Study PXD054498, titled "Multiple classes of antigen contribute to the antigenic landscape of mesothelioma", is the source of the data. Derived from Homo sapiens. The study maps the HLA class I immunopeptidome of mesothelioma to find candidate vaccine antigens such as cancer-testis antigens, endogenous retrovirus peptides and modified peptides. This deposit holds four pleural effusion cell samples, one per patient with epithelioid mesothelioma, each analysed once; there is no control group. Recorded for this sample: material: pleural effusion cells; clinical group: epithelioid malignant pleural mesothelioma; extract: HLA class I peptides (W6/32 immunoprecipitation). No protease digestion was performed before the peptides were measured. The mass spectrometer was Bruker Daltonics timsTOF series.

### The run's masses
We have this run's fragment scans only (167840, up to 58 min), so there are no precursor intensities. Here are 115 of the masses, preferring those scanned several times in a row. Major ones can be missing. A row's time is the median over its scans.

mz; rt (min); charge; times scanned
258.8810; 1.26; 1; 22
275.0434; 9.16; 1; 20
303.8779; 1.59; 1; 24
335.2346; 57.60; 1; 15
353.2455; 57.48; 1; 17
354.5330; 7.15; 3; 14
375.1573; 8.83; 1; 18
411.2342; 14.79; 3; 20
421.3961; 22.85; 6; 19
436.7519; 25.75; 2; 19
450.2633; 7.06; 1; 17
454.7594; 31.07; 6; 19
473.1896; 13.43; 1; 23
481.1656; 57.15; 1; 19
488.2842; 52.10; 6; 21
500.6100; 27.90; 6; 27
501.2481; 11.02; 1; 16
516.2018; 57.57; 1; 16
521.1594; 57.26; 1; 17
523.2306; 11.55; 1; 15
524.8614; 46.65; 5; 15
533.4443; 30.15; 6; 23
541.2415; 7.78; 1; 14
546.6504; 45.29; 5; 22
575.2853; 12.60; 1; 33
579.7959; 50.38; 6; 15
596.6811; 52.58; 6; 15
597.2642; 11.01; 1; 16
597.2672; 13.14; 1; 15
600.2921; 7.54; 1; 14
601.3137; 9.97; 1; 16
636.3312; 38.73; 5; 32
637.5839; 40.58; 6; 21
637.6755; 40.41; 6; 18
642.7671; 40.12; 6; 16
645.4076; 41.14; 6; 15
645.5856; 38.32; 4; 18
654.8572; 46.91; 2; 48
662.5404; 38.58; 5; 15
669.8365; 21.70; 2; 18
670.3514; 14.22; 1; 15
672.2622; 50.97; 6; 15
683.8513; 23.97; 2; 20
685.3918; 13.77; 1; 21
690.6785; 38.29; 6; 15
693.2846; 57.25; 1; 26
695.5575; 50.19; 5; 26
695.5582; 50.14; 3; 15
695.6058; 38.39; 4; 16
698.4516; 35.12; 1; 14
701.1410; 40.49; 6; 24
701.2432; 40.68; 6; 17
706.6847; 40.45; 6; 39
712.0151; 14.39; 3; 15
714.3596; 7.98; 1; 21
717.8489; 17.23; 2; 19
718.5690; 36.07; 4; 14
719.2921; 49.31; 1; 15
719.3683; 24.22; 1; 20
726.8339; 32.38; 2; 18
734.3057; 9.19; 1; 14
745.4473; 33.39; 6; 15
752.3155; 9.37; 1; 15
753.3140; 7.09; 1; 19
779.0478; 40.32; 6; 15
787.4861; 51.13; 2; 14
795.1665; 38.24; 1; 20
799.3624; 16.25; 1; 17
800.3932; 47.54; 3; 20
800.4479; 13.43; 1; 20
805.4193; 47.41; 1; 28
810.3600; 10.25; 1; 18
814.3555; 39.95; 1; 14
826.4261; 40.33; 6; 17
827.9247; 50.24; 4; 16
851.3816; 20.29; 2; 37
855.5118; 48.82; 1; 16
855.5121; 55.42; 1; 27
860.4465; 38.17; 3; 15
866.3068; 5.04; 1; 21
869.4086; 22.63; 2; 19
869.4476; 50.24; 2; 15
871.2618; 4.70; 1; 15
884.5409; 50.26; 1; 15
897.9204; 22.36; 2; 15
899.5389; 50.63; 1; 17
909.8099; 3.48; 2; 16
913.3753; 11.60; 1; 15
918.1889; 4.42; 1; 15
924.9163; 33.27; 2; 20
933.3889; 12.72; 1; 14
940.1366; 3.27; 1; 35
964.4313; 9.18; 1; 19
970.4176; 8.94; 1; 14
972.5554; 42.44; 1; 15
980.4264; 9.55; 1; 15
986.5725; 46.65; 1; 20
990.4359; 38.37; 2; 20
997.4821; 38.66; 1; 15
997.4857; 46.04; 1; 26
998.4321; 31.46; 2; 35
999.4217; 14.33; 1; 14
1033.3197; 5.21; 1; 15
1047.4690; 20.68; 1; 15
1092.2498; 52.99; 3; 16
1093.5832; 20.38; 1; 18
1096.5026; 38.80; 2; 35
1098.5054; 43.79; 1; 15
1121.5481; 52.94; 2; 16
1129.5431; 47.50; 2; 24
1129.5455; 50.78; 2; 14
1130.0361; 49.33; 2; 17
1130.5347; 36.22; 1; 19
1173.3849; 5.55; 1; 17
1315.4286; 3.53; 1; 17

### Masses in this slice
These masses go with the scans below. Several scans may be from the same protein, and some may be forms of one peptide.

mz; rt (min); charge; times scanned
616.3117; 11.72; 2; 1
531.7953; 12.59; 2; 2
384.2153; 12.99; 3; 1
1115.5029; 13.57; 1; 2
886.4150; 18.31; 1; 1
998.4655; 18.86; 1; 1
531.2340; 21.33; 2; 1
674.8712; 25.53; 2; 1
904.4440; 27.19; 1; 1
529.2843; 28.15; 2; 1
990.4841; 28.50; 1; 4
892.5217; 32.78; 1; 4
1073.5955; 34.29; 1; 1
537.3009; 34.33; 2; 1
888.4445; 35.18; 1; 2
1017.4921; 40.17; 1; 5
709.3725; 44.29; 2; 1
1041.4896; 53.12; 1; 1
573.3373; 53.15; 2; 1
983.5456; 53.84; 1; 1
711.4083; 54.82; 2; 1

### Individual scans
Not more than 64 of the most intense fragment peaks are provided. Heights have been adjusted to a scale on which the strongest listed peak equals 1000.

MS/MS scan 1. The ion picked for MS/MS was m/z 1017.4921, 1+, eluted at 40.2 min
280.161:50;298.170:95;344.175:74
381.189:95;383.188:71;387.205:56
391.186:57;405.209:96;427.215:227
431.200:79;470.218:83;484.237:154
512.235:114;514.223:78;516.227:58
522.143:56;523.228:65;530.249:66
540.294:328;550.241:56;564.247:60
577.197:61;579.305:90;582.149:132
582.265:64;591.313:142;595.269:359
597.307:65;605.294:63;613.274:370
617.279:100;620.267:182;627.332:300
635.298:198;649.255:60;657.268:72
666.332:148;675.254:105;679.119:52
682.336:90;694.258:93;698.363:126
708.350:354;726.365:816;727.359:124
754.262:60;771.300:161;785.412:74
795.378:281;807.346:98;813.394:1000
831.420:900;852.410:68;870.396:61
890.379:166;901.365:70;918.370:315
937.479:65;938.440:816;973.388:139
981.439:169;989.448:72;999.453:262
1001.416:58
Matched peaks: 405.21 = y3, 635.30 = y5, 831.42 = y7, 383.19 = b4, 484.24 = b5, 613.27 = b6, 726.37 = b7, 813.39 = b8, 387.21 = y3-H2O, 617.28 = y5-H2O, 595.27 = b6-H2O, 708.35 = b7-H2O, 795.38 = b8-H2O, 698.36 = a7, 280.16 = int PVT-H2O, 298.17 = int PVT, 344.18 = int TEL, 427.22 = int EPVT, 540.29 = int PVTEL, 627.33 = int PVTELS, 727.36 = b7 13C
Sequence: GEPVTELSW
Match confidence: 99%

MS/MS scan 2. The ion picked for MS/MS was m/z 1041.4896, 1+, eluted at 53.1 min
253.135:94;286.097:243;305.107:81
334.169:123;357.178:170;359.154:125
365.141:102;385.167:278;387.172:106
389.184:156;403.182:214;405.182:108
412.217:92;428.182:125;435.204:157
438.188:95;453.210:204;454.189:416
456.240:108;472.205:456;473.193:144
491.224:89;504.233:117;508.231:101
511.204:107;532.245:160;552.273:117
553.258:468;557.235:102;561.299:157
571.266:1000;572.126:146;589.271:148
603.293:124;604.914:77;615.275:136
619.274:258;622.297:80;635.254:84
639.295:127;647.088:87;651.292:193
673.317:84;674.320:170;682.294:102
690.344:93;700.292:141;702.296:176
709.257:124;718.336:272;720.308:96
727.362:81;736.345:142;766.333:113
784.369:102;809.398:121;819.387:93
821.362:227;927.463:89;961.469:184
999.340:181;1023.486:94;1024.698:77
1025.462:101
Matched peaks: 453.21 = y3, 552.27 = y4, 639.30 = y5, 403.18 = b4, 589.27 = b6, 736.35 = b7, 435.20 = y3-H2O, 385.17 = b4-H2O, 472.21 = b5-H2O, 571.27 = b6-H2O, 718.34 = b7-H2O, 819.39 = b8-H2O, 1023.49 = precursor-H2O, 334.17 = int SVF
Sequence: DTSVSVFTW
Match confidence: 99%

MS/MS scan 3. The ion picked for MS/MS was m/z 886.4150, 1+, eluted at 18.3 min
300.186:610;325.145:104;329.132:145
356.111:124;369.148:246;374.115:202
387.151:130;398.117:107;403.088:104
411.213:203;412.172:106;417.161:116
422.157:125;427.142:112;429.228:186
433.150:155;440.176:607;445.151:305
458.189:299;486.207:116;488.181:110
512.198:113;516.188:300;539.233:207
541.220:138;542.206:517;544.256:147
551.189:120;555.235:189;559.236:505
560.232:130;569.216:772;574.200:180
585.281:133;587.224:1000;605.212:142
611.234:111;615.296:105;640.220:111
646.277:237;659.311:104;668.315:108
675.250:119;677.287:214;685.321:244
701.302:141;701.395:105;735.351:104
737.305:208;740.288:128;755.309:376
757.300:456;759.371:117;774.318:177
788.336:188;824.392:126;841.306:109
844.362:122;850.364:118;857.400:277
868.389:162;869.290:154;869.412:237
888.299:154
Matched peaks: 300.19 = y3, 429.23 = y4, 544.26 = y5, 615.30 = y6, 458.19 = b5, 587.22 = b6, 755.31 = b8, 411.21 = y4-H2O, 668.32 = y7-H2O, 325.15 = b4-H2O, 440.18 = b5-H2O, 569.22 = b6-H2O, 737.31 = b8-H2O, 559.24 = a6, 868.39 = precursor-H2O, 387.15 = int AADE, 560.23 = a6 13C
Sequence: EAAADEPAL
Match confidence: 70%
Alternatives: EEGAAEPAL (prob. 25%)
Different peptides fit this precursor.

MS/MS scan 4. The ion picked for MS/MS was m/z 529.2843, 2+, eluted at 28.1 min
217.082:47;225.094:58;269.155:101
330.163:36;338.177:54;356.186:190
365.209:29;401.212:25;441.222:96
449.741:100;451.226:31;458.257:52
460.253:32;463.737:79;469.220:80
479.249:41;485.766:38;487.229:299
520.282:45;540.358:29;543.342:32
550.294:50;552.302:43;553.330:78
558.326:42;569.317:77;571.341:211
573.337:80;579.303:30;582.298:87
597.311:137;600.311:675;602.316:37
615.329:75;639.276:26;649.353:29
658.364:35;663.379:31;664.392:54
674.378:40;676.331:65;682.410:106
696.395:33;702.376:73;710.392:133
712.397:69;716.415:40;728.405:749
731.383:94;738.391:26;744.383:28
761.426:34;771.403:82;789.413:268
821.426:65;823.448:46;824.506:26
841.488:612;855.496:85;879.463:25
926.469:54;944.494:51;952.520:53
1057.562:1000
Matched peaks: 269.16 = y2, 356.19 = y3, 487.23 = y4, 600.31 = y5, 728.41 = y6, 841.49 = y7, 485.77 = y8++, 217.08 = b2, 330.16 = b3, 458.26 = b4, 571.34 = b5, 702.38 = b6, 789.41 = b7, 926.47 = b8, 463.74 = b8++, 338.18 = y3-H2O, 469.22 = y4-H2O, 582.30 = y5-H2O, 710.39 = y6-H2O, 952.52 = y8-H2O, 553.33 = b5-H2O, 771.40 = b7-H2O, 543.34 = a5, 674.38 = a6, 761.43 = a7, 520.28 = precursor-H2O++, 1057.56 = precursor, 225.09 = int SH, 460.25 = int KIMS
Sequence: SELKIMSHL
Match confidence: 99%

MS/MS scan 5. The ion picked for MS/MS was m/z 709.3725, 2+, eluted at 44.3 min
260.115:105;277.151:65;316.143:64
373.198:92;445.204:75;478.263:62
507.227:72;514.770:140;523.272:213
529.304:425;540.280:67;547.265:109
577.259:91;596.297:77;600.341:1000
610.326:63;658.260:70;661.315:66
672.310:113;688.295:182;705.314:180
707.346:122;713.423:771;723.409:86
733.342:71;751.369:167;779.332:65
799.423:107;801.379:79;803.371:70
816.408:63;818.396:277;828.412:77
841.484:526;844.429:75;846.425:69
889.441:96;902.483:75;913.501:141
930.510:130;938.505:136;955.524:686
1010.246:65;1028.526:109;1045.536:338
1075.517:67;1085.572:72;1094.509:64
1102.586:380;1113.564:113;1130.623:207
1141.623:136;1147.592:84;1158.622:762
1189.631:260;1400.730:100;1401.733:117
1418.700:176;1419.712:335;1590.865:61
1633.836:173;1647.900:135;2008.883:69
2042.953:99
Matched peaks: 260.12 = y3, 373.20 = y4, 529.30 = y5, 600.34 = y6, 713.42 = y7, 841.48 = y8, 955.52 = y9, 478.26 = y9++, 1102.59 = y10, 1189.63 = y11, 316.14 = b3, 577.26 = b5, 705.31 = b6, 818.40 = b7, 889.44 = b8, 1045.54 = b9, 523.27 = b9++, 1158.62 = b10, 938.51 = y9-NH3, 1085.57 = y10-NH3, 445.20 = b4-H2O, 688.30 = b6-NH3, 801.38 = b7-NH3, 1028.53 = b9-NH3, 1130.62 = a10
Sequence: DLSFNQIARLPSG
Match confidence: 99%

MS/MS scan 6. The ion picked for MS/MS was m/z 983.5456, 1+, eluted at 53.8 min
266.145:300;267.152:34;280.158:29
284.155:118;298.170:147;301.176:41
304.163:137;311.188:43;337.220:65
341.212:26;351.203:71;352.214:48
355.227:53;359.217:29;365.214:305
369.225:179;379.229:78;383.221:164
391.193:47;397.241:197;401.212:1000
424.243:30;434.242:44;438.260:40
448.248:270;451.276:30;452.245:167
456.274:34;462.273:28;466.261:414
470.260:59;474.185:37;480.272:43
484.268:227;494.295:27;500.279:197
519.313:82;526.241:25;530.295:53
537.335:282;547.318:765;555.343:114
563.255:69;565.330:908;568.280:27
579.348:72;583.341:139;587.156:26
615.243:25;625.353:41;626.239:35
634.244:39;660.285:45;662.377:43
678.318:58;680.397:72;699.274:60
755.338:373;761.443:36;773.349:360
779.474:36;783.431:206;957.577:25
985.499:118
Matched peaks: 304.16 = y2, 401.21 = y3, 500.28 = y4, 783.43 = y7, 298.17 = b3, 397.24 = b4, 484.27 = b5, 583.34 = b6, 680.40 = b7, 779.47 = b8, 379.23 = b4-H2O, 466.26 = b5-H2O, 565.33 = b6-H2O, 662.38 = b7-H2O, 761.44 = b8-H2O, 456.27 = a5, 555.34 = a6, 266.15 = int PVS-H2O, 284.16 = int PVS, 383.22 = int PVSV, 480.27 = int PVSVP, 579.35 = int PVSVPV, 267.15 = int PVS-H2O 13C
Sequence: SLPVSVPVW
Match confidence: 99%

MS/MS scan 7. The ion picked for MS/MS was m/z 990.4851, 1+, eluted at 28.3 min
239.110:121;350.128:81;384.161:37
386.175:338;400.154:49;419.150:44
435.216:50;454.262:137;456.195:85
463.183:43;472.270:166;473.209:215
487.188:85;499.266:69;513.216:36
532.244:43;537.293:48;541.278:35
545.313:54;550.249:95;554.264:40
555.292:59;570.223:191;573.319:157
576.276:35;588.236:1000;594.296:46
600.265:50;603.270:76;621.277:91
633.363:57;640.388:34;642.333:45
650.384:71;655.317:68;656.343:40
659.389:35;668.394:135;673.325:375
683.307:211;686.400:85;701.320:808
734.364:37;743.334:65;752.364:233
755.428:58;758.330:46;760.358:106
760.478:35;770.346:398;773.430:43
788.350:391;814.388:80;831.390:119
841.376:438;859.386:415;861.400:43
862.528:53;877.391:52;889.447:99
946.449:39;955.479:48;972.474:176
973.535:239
Matched peaks: 752.36 = y7, 239.11 = b2, 386.18 = b3, 473.21 = b4, 588.24 = b5, 701.32 = b6, 788.35 = b7, 859.39 = b8, 734.36 = y7-H2O, 570.22 = b5-H2O, 683.31 = b6-H2O, 770.35 = b7-H2O, 841.38 = b8-H2O, 673.33 = a6, 760.36 = a7, 831.39 = a8, 972.47 = precursor-H2O, 350.13 = int FSD, 487.19 = int HFSD
Sequence: THFSDISAL
Match confidence: 99%

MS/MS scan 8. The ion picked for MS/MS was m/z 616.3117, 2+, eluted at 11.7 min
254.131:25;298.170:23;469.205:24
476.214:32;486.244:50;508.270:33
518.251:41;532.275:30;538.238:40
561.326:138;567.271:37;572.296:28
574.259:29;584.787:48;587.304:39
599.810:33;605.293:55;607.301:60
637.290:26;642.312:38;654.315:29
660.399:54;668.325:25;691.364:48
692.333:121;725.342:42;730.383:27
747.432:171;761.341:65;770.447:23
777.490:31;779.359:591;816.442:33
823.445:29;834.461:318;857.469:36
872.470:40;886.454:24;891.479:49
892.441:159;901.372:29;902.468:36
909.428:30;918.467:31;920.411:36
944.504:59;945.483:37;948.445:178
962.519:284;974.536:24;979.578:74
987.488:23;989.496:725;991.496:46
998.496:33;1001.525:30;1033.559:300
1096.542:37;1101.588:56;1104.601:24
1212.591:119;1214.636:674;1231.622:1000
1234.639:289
Matched peaks: 605.29 = y5, 692.33 = y6, 779.36 = y7, 892.44 = y8, 989.50 = y9, 761.34 = y7-H2O, 486.24 = y9-H2O++, 607.30 = precursor-H2O++, 1231.62 = precursor, 298.17 = int PIS
Sequence: EIPISSSQTNR
Match confidence: 99%

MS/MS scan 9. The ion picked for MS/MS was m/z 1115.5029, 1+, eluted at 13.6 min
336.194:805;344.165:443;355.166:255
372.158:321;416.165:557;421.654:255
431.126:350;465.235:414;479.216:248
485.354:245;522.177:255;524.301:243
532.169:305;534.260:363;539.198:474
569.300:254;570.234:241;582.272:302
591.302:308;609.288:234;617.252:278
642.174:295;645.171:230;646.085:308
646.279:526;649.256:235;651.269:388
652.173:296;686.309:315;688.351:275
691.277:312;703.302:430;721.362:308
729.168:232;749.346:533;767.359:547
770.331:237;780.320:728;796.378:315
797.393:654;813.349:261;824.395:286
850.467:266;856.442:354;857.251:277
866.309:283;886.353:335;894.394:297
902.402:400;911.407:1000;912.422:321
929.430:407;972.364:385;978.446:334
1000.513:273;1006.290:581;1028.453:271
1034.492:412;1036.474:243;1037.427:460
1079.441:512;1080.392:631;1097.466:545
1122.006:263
Matched peaks: 651.27 = y6, 780.32 = y7, 978.45 = y9, 336.19 = b3, 465.24 = b4, 767.36 = b7, 824.40 = b8, 911.41 = b9, 534.26 = b5-H2O, 749.35 = b7-H2O, 894.39 = b9-NH3, 796.38 = a8, 1097.47 = precursor-H2O, 912.42 = b9 13C
Sequence: HVVESQSGSW
Match confidence: 99%

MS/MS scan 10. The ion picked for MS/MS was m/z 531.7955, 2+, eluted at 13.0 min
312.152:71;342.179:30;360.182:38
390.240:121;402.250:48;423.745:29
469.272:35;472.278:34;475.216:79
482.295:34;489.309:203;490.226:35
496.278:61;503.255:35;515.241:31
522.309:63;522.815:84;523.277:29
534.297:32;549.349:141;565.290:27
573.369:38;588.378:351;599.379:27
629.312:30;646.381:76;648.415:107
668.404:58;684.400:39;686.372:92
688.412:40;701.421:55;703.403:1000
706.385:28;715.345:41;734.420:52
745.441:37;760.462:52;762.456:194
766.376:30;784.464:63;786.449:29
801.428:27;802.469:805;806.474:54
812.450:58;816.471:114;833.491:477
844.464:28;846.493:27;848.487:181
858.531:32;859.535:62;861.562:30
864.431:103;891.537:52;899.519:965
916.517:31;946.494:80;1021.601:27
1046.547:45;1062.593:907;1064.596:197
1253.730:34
Matched peaks: 390.24 = y3, 489.31 = y4, 588.38 = y5, 703.40 = y6, 802.47 = y7, 899.52 = y8, 360.18 = b3, 475.22 = b4, 801.43 = b7, 472.28 = y4-NH3, 686.37 = y6-NH3, 784.46 = y7-H2O, 342.18 = b3-H2O, 523.28 = precursor-NH3++, 1062.59 = precursor, 312.15 = int PVD
Sequence: YPVDVVKSR
Match confidence: 99%
Probable co-eluting peptide: TEANVVRKF [z=2] - 515.24 = b5, 549.35 = y4, 648.42 = y5, 762.46 = y6, 833.49 = y7

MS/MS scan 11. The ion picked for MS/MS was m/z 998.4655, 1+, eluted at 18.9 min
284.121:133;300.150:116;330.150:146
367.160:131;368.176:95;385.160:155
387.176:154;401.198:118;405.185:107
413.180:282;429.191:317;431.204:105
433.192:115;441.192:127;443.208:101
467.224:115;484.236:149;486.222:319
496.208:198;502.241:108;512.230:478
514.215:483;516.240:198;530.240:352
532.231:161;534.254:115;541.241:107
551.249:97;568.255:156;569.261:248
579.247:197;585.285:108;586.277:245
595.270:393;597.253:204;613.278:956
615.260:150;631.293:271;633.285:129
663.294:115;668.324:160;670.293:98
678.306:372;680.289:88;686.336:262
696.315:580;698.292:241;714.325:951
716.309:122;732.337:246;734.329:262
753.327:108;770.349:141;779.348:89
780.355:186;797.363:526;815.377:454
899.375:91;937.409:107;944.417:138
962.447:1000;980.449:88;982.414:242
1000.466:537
Matched peaks: 368.18 = y3, 770.35 = y7, 899.38 = y8, 300.15 = b3, 429.19 = b4, 530.24 = b5, 631.29 = b6, 732.34 = b7, 512.23 = b5-H2O, 613.28 = b6-H2O, 714.33 = b7-H2O, 815.38 = b8-H2O, 401.20 = a4, 502.24 = a5, 980.45 = precursor-H2O, 433.19 = int ETTT
Sequence: VEAETTTTF
Match confidence: 99%

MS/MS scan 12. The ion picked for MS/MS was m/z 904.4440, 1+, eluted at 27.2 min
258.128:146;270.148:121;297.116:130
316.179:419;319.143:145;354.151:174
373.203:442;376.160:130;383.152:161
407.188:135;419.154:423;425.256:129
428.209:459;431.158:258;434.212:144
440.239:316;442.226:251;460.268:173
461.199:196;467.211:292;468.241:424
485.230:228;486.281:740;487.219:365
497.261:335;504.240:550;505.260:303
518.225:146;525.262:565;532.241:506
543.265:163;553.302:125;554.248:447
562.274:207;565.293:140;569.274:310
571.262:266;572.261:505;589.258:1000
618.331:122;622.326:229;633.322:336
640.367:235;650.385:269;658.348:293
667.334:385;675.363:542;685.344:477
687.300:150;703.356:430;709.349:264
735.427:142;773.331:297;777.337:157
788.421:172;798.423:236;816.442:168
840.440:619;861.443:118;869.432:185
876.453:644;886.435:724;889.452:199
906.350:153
Matched peaks: 316.18 = y3, 373.20 = y4, 486.28 = y5, 633.32 = y6, 419.15 = b4, 532.24 = b5, 589.26 = b6, 773.33 = b8, 640.37 = y7-CH4SO, 468.24 = b5-CH4SO, 525.26 = b6-CH4SO, 571.26 = b6-H2O, 709.35 = b8-CH4SO, 504.24 = a5, 840.44 = precursor-CH4SO, 886.44 = precursor-H2O, 461.20 = int EAM[+15.9949]L
Sequence: AEAM[+15.9949]LGPSL
Match confidence: 98%

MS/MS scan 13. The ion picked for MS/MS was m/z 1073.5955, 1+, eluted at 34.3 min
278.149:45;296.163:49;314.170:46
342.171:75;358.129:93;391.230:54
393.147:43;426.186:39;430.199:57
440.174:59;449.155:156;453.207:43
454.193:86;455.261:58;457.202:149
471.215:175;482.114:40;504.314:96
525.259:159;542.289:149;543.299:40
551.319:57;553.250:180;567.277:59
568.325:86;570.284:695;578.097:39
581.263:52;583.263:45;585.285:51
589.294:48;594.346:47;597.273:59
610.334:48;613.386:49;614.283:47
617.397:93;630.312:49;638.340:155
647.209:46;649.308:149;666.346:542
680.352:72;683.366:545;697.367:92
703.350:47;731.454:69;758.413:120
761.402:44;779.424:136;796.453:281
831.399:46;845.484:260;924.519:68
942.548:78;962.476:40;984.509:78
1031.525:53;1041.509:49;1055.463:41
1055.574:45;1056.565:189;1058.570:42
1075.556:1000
Matched peaks: 278.15 = y2, 391.23 = y3, 504.31 = y4, 617.40 = y5, 731.45 = y6, 845.48 = y7, 457.20 = b4, 570.28 = b5, 683.37 = b6, 796.45 = b7, 924.52 = b8, 440.17 = b4-NH3, 553.25 = b5-NH3, 666.35 = b6-NH3, 779.42 = b7-NH3, 542.29 = a5, 1055.57 = precursor-H2O, 1056.57 = precursor-NH3, 342.17 = int NNL, 358.13 = int ENN, 455.26 = int NNLI, 471.22 = int ENNL, 543.30 = a5 13C
Sequence: VENNLILKM
Match confidence: 99%

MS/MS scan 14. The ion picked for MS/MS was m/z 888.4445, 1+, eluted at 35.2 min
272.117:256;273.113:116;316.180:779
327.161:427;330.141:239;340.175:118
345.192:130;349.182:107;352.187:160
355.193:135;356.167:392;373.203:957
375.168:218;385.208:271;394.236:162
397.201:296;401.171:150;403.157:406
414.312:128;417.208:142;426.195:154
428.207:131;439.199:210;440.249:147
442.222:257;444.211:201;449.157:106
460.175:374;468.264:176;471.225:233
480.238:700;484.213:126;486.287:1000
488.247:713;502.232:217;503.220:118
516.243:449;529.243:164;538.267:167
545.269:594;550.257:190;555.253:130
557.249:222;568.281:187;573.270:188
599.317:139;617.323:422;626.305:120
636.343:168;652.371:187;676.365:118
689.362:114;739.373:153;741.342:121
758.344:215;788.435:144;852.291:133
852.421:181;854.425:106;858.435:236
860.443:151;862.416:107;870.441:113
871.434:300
Relative to scan 12, this peptide measures about 16.00 Da lighter. Shared peaks include scan 12's y3, y4 and y5. Moved by the same mass: that scan's b4 to 403.16, b5 to 516.24, b6 to 573.27, y6 to 617.32.
Matched peaks: 316.18 = y3, 373.20 = y4, 486.29 = y5, 617.32 = y6, 272.12 = b3, 403.16 = b4, 516.24 = b5, 573.27 = b6, 355.19 = y4-H2O, 468.26 = y5-H2O, 599.32 = y6-H2O, 555.25 = b6-H2O, 375.17 = a4, 488.25 = a5, 545.27 = a6, 870.44 = precursor-H2O
Sequence: AEAMLGPSL
Match confidence: 99%

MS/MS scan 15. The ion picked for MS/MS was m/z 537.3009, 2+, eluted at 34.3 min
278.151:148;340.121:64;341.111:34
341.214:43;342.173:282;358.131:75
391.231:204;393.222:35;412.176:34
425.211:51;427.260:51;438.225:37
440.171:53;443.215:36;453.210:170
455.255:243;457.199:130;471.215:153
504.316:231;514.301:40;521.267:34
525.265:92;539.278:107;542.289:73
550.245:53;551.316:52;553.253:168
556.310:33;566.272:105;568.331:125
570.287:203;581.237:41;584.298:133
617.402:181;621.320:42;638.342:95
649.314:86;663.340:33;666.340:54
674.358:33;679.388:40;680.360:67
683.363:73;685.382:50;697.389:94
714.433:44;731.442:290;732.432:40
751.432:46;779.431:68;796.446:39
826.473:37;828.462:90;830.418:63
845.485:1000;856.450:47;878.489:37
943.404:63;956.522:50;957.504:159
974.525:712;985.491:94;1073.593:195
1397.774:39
Same neutral mass as scan 13, in a different charge state and at about the same time. The peaks in common include that scan's b6, b7, y2, y3, y4, y5, y6 and y7.
Matched peaks: 278.15 = y2, 391.23 = y3, 504.32 = y4, 617.40 = y5, 731.44 = y6, 845.49 = y7, 974.53 = y8, 457.20 = b4, 570.29 = b5, 683.36 = b6, 796.45 = b7, 828.46 = y7-NH3, 956.52 = y8-H2O, 957.50 = y8-NH3, 440.17 = b4-NH3, 553.25 = b5-NH3, 666.34 = b6-NH3, 779.43 = b7-NH3, 542.29 = a5, 1073.59 = precursor, 340.12 = int ENN-H2O, 341.21 = int NLI, 342.17 = int NNL, 358.13 = int ENN, 455.26 = int NNLI, 471.22 = int ENNL
Sequence: VENNLILKM
Match confidence: 99%

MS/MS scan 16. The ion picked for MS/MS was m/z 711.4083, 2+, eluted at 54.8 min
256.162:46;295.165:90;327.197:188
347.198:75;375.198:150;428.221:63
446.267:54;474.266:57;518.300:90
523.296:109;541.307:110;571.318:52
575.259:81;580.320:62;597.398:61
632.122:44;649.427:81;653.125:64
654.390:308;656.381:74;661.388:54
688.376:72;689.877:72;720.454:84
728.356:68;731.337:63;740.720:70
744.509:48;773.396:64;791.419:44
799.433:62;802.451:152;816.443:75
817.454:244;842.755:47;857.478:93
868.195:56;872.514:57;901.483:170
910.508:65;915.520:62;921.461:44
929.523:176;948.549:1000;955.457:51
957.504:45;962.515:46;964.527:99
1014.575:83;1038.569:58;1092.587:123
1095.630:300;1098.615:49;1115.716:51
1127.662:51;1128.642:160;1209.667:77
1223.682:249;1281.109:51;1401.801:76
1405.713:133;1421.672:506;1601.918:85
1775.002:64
Matched peaks: 295.17 = y2, 649.43 = y5, 720.45 = y6, 948.55 = y8, 1095.63 = y9, 1223.68 = y11, 256.16 = b3, 327.20 = b4, 474.27 = b5, 571.32 = b6, 773.40 = b8, 901.48 = b9, 1014.58 = b10, 1127.66 = b11, 446.27 = a5, 375.20 = int VGAF, 541.31 = int PMAKL, 654.39 = int PMAKLL
Sequence: VVGAFPMAKLLYL
Match confidence: 99%

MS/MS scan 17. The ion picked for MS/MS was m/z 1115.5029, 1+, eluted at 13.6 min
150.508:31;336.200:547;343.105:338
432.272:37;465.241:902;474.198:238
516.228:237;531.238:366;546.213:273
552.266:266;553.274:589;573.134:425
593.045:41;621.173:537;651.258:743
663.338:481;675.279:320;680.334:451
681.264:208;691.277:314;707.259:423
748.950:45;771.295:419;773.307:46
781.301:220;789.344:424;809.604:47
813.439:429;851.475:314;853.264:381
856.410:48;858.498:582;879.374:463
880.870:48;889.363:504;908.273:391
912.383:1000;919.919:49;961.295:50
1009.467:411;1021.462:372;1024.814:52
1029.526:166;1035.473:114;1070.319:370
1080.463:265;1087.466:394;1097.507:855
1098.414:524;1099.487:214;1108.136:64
Same precursor as scan 9 and at about the same time. The peaks in common include scan 9's b3, b4 and y6.
Matched peaks: 651.26 = y6, 879.37 = y8, 336.20 = b3, 465.24 = b4, 552.27 = b5, 680.33 = b6, 546.21 = y5-H2O, 1097.51 = precursor-H2O
Sequence: HVVESQSGSW
Match confidence: 99%

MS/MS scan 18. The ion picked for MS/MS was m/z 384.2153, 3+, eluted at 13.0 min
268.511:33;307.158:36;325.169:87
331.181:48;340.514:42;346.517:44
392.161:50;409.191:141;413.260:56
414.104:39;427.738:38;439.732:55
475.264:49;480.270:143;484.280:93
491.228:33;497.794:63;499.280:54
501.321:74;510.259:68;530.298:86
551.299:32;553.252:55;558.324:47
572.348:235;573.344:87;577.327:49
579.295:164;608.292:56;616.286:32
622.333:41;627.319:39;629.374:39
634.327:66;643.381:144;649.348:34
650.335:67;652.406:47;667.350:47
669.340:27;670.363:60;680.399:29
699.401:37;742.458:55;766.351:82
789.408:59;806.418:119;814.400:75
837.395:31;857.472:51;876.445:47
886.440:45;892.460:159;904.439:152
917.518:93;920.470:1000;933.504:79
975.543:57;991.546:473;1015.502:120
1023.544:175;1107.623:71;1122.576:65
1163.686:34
Matched peaks: 501.32 = y4, 572.35 = y5, 643.38 = y6, 742.46 = y7, 857.47 = y8, 409.19 = b3, 579.30 = b5, 650.34 = b6, 806.42 = b7, 920.47 = b8, 510.26 = b9++, 484.28 = y4-NH3, 392.16 = b3-NH3, 491.23 = b4-NH3, 789.41 = b7-NH3, 551.30 = a5, 622.33 = a6, 573.34 = y5 13C
Sequence: HRDVAARNVL
Match confidence: 99%

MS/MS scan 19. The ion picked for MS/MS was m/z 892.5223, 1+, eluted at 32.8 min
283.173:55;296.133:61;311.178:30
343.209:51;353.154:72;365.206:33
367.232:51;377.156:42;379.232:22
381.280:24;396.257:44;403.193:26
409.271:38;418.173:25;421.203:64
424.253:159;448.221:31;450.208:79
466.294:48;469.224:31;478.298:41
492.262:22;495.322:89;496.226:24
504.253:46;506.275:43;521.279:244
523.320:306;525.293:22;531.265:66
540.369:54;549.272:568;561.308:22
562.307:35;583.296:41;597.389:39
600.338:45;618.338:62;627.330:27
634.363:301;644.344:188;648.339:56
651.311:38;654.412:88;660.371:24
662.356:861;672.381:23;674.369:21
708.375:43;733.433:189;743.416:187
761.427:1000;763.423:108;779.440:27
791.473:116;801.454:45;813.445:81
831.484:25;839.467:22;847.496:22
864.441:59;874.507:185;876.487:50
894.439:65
Matched peaks: 540.37 = y5, 597.39 = y6, 654.41 = y7, 791.47 = y8, 296.13 = b3, 353.15 = b4, 450.21 = b5, 549.27 = b6, 662.36 = b7, 761.43 = b8, 531.27 = b6-H2O, 644.34 = b7-H2O, 743.42 = b8-H2O, 521.28 = a6, 634.36 = a7, 733.43 = a8, 874.51 = precursor-H2O, 367.23 = int GPVL, 409.27 = int PVLV
Sequence: THGGPVLVI
Match confidence: 99%

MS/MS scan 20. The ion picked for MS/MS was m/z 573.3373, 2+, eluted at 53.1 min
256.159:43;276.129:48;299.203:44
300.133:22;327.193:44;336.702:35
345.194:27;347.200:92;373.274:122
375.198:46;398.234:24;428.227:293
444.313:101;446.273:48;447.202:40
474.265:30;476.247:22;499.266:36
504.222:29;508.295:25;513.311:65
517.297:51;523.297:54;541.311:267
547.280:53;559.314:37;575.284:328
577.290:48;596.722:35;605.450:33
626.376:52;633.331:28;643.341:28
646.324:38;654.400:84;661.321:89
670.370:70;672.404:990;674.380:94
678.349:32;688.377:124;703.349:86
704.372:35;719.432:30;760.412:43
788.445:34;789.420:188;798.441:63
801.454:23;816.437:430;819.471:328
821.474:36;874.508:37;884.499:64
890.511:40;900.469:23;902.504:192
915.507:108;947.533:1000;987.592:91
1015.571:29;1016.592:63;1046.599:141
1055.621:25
Against scan 16, this peptide measures about 276.14 Da lighter. Recurring here: that scan's b3, b4 and b5. Shifted by that mass: that scan's y6 to 444.31 (y4 here), y8 to 672.40 (y6 here), y9 to 819.47 (y7 here), y11 to 947.53 (y9 here).
Matched peaks: 373.27 = y3, 444.31 = y4, 672.40 = y6, 336.70 = y6++, 819.47 = y7, 890.51 = y8, 947.53 = y9, 1046.60 = y10, 256.16 = b3, 327.19 = b4, 474.27 = b5, 499.27 = b10-NH3++, 299.20 = a4, 446.27 = a5, 276.13 = int GAF, 300.13 = int PMA, 375.20 = int VGAF, 428.23 = int PMAK, 447.20 = int AFPM, 541.31 = int PMAKL
Sequence: VVGAFPMAKLL
Match confidence: 99%

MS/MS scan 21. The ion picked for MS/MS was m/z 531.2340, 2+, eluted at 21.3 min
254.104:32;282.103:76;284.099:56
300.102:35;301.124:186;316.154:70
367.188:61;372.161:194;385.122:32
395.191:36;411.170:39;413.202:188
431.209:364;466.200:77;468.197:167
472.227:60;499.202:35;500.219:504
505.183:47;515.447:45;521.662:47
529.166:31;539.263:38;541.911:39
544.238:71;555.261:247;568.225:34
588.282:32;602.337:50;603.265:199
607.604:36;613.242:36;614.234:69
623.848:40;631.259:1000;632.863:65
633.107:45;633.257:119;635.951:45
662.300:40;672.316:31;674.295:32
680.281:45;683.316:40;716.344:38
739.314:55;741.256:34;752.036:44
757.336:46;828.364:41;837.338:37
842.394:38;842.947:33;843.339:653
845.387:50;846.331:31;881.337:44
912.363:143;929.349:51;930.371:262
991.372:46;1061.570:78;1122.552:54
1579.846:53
Matched peaks: 431.21 = y4, 301.12 = b2, 372.16 = b3, 500.22 = b4, 631.26 = b5, 843.34 = b7, 930.37 = b8, 316.15 = y3-H2O, 413.20 = y4-H2O, 544.24 = y5-H2O, 613.24 = b5-H2O, 614.23 = b5-NH3, 912.36 = b8-H2O, 472.23 = a4, 603.27 = a5, 468.20 = int HAQM
Sequence: YHAQMPDSL
Match confidence: 99%

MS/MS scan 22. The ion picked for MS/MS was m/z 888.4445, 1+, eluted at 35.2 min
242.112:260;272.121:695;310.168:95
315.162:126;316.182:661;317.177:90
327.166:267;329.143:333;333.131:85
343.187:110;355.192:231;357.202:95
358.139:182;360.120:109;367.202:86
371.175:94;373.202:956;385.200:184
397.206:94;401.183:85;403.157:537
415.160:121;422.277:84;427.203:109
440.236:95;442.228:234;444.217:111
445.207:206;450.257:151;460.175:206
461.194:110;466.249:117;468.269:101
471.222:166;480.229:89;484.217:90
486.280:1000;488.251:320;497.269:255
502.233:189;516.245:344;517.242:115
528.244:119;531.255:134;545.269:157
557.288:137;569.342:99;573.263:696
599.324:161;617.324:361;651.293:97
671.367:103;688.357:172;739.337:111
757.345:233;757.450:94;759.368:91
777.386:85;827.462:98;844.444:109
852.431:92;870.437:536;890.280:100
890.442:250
Same precursor as scan 14 and at about the same time. Recurring here: that scan's b3, b4, b5, b6, y3, y4, y5 and y6.
Matched peaks: 316.18 = y3, 373.20 = y4, 486.28 = y5, 617.32 = y6, 688.36 = y7, 272.12 = b3, 403.16 = b4, 516.25 = b5, 573.26 = b6, 757.35 = b8, 355.19 = y4-H2O, 468.27 = y5-H2O, 599.32 = y6-H2O, 739.34 = b8-H2O, 488.25 = a5, 545.27 = a6, 870.44 = precursor-H2O, 242.11 = int GPS, 445.21 = int EAML, 517.24 = b5 13C
Sequence: AEAMLGPSL
Match confidence: 99%

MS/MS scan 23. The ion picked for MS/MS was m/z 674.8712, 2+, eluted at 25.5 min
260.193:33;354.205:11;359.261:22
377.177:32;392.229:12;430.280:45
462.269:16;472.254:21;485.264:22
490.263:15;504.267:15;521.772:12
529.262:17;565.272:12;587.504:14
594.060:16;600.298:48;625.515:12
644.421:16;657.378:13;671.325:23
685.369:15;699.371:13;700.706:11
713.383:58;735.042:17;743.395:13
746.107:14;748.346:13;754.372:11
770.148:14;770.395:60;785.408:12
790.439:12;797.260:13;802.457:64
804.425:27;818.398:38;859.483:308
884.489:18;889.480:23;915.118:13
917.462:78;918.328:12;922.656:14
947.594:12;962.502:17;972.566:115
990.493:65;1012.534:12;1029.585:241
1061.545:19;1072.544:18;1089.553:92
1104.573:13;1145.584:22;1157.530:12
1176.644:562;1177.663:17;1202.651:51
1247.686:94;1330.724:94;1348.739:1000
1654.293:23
Matched peaks: 260.19 = y2, 359.26 = y3, 802.46 = y7, 859.48 = y8, 972.57 = y9, 1029.59 = y10, 1176.64 = y11, 1247.69 = y12, 377.18 = b4, 490.26 = b5, 804.43 = b8, 990.49 = b10, 1089.55 = b11, 1202.65 = b12, 1012.53 = y10-NH3, 472.25 = b5-H2O, 529.26 = b6-H2O, 657.38 = b7-H2O, 1072.54 = b11-NH3, 462.27 = a5, 1061.55 = a11, 1348.74 = precursor, 1177.66 = y11 13C
Sequence: TAFGLGKEDAVLK
Match confidence: 99%

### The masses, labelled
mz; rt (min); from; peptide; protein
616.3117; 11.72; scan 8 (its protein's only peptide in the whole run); EIPISSSQTNR; SUPT7L (rests on one peptide)
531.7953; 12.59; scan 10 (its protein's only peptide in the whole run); YPVDVVKSR; SLC25A29 (rests on one peptide)
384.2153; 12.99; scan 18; HRDVAARNVL; CSF1R
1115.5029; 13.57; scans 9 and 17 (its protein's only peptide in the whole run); HVVESQSGSW; VMO1 (rests on one peptide)
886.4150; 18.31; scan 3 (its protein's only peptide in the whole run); EAAADEPAL (uncertain); ID4, if the peptide is right (rests on one peptide)
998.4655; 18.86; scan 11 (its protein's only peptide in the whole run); VEAETTTTF; CCR7 (rests on one peptide)
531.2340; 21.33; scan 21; YHAQMPDSL; AHCTF1
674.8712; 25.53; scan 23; TAFGLGKEDAVLK; CSF1R
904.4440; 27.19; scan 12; AEAM[+15.9949]LGPSL; CSF1R
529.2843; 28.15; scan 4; SELKIMSHL; CSF1R (or a close relative)
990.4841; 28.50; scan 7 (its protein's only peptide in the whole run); THFSDISAL; NGDN (rests on one peptide)
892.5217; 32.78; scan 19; THGGPVLVI; CSF1R
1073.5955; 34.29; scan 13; VENNLILKM; PDPK1
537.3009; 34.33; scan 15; VENNLILKM; PDPK1
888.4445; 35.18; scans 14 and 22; AEAMLGPSL; CSF1R
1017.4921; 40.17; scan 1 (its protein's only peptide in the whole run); GEPVTELSW; SUPT7L (rests on one peptide)
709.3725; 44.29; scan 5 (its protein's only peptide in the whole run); DLSFNQIARLPSG; LUM (rests on one peptide)
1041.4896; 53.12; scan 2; DTSVSVFTW; AHCTF1
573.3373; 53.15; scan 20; VVGAFPMAKLL; OPA3
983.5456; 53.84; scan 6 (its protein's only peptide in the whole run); SLPVSVPVW; AKT1S1 (rests on one peptide)
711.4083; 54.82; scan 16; VVGAFPMAKLLYL; OPA3

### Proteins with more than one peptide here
- Scans 1 and 8: 2 peptides of STAGA complex 65 subunit gamma (SUPT7L, O94864). These scans cover residues 9-19 and 143-151 of its 414 residues.
- Scans 2 and 21: 2 peptides of Protein ELYS (AHCTF1, Q8WYP5). These scans cover residues 377-385 and 408-416 of its 2266 residues.
- Scans 4, 12, 14, 18, 19, 22 and 23: 5 peptides of Macrophage colony-stimulating factor 1 receptor (CSF1R, P07333). These scans cover residues 600-612, 632-640, 654-662, 679-687 and 776-785 of its 972 residues. 1 of the peptides could also come from a close relative.
- Scans 16 and 20: 2 peptides of Optic atrophy 3 protein (OPA3, Q9H6K4). These scans cover residues 2-14 of its 179 residues.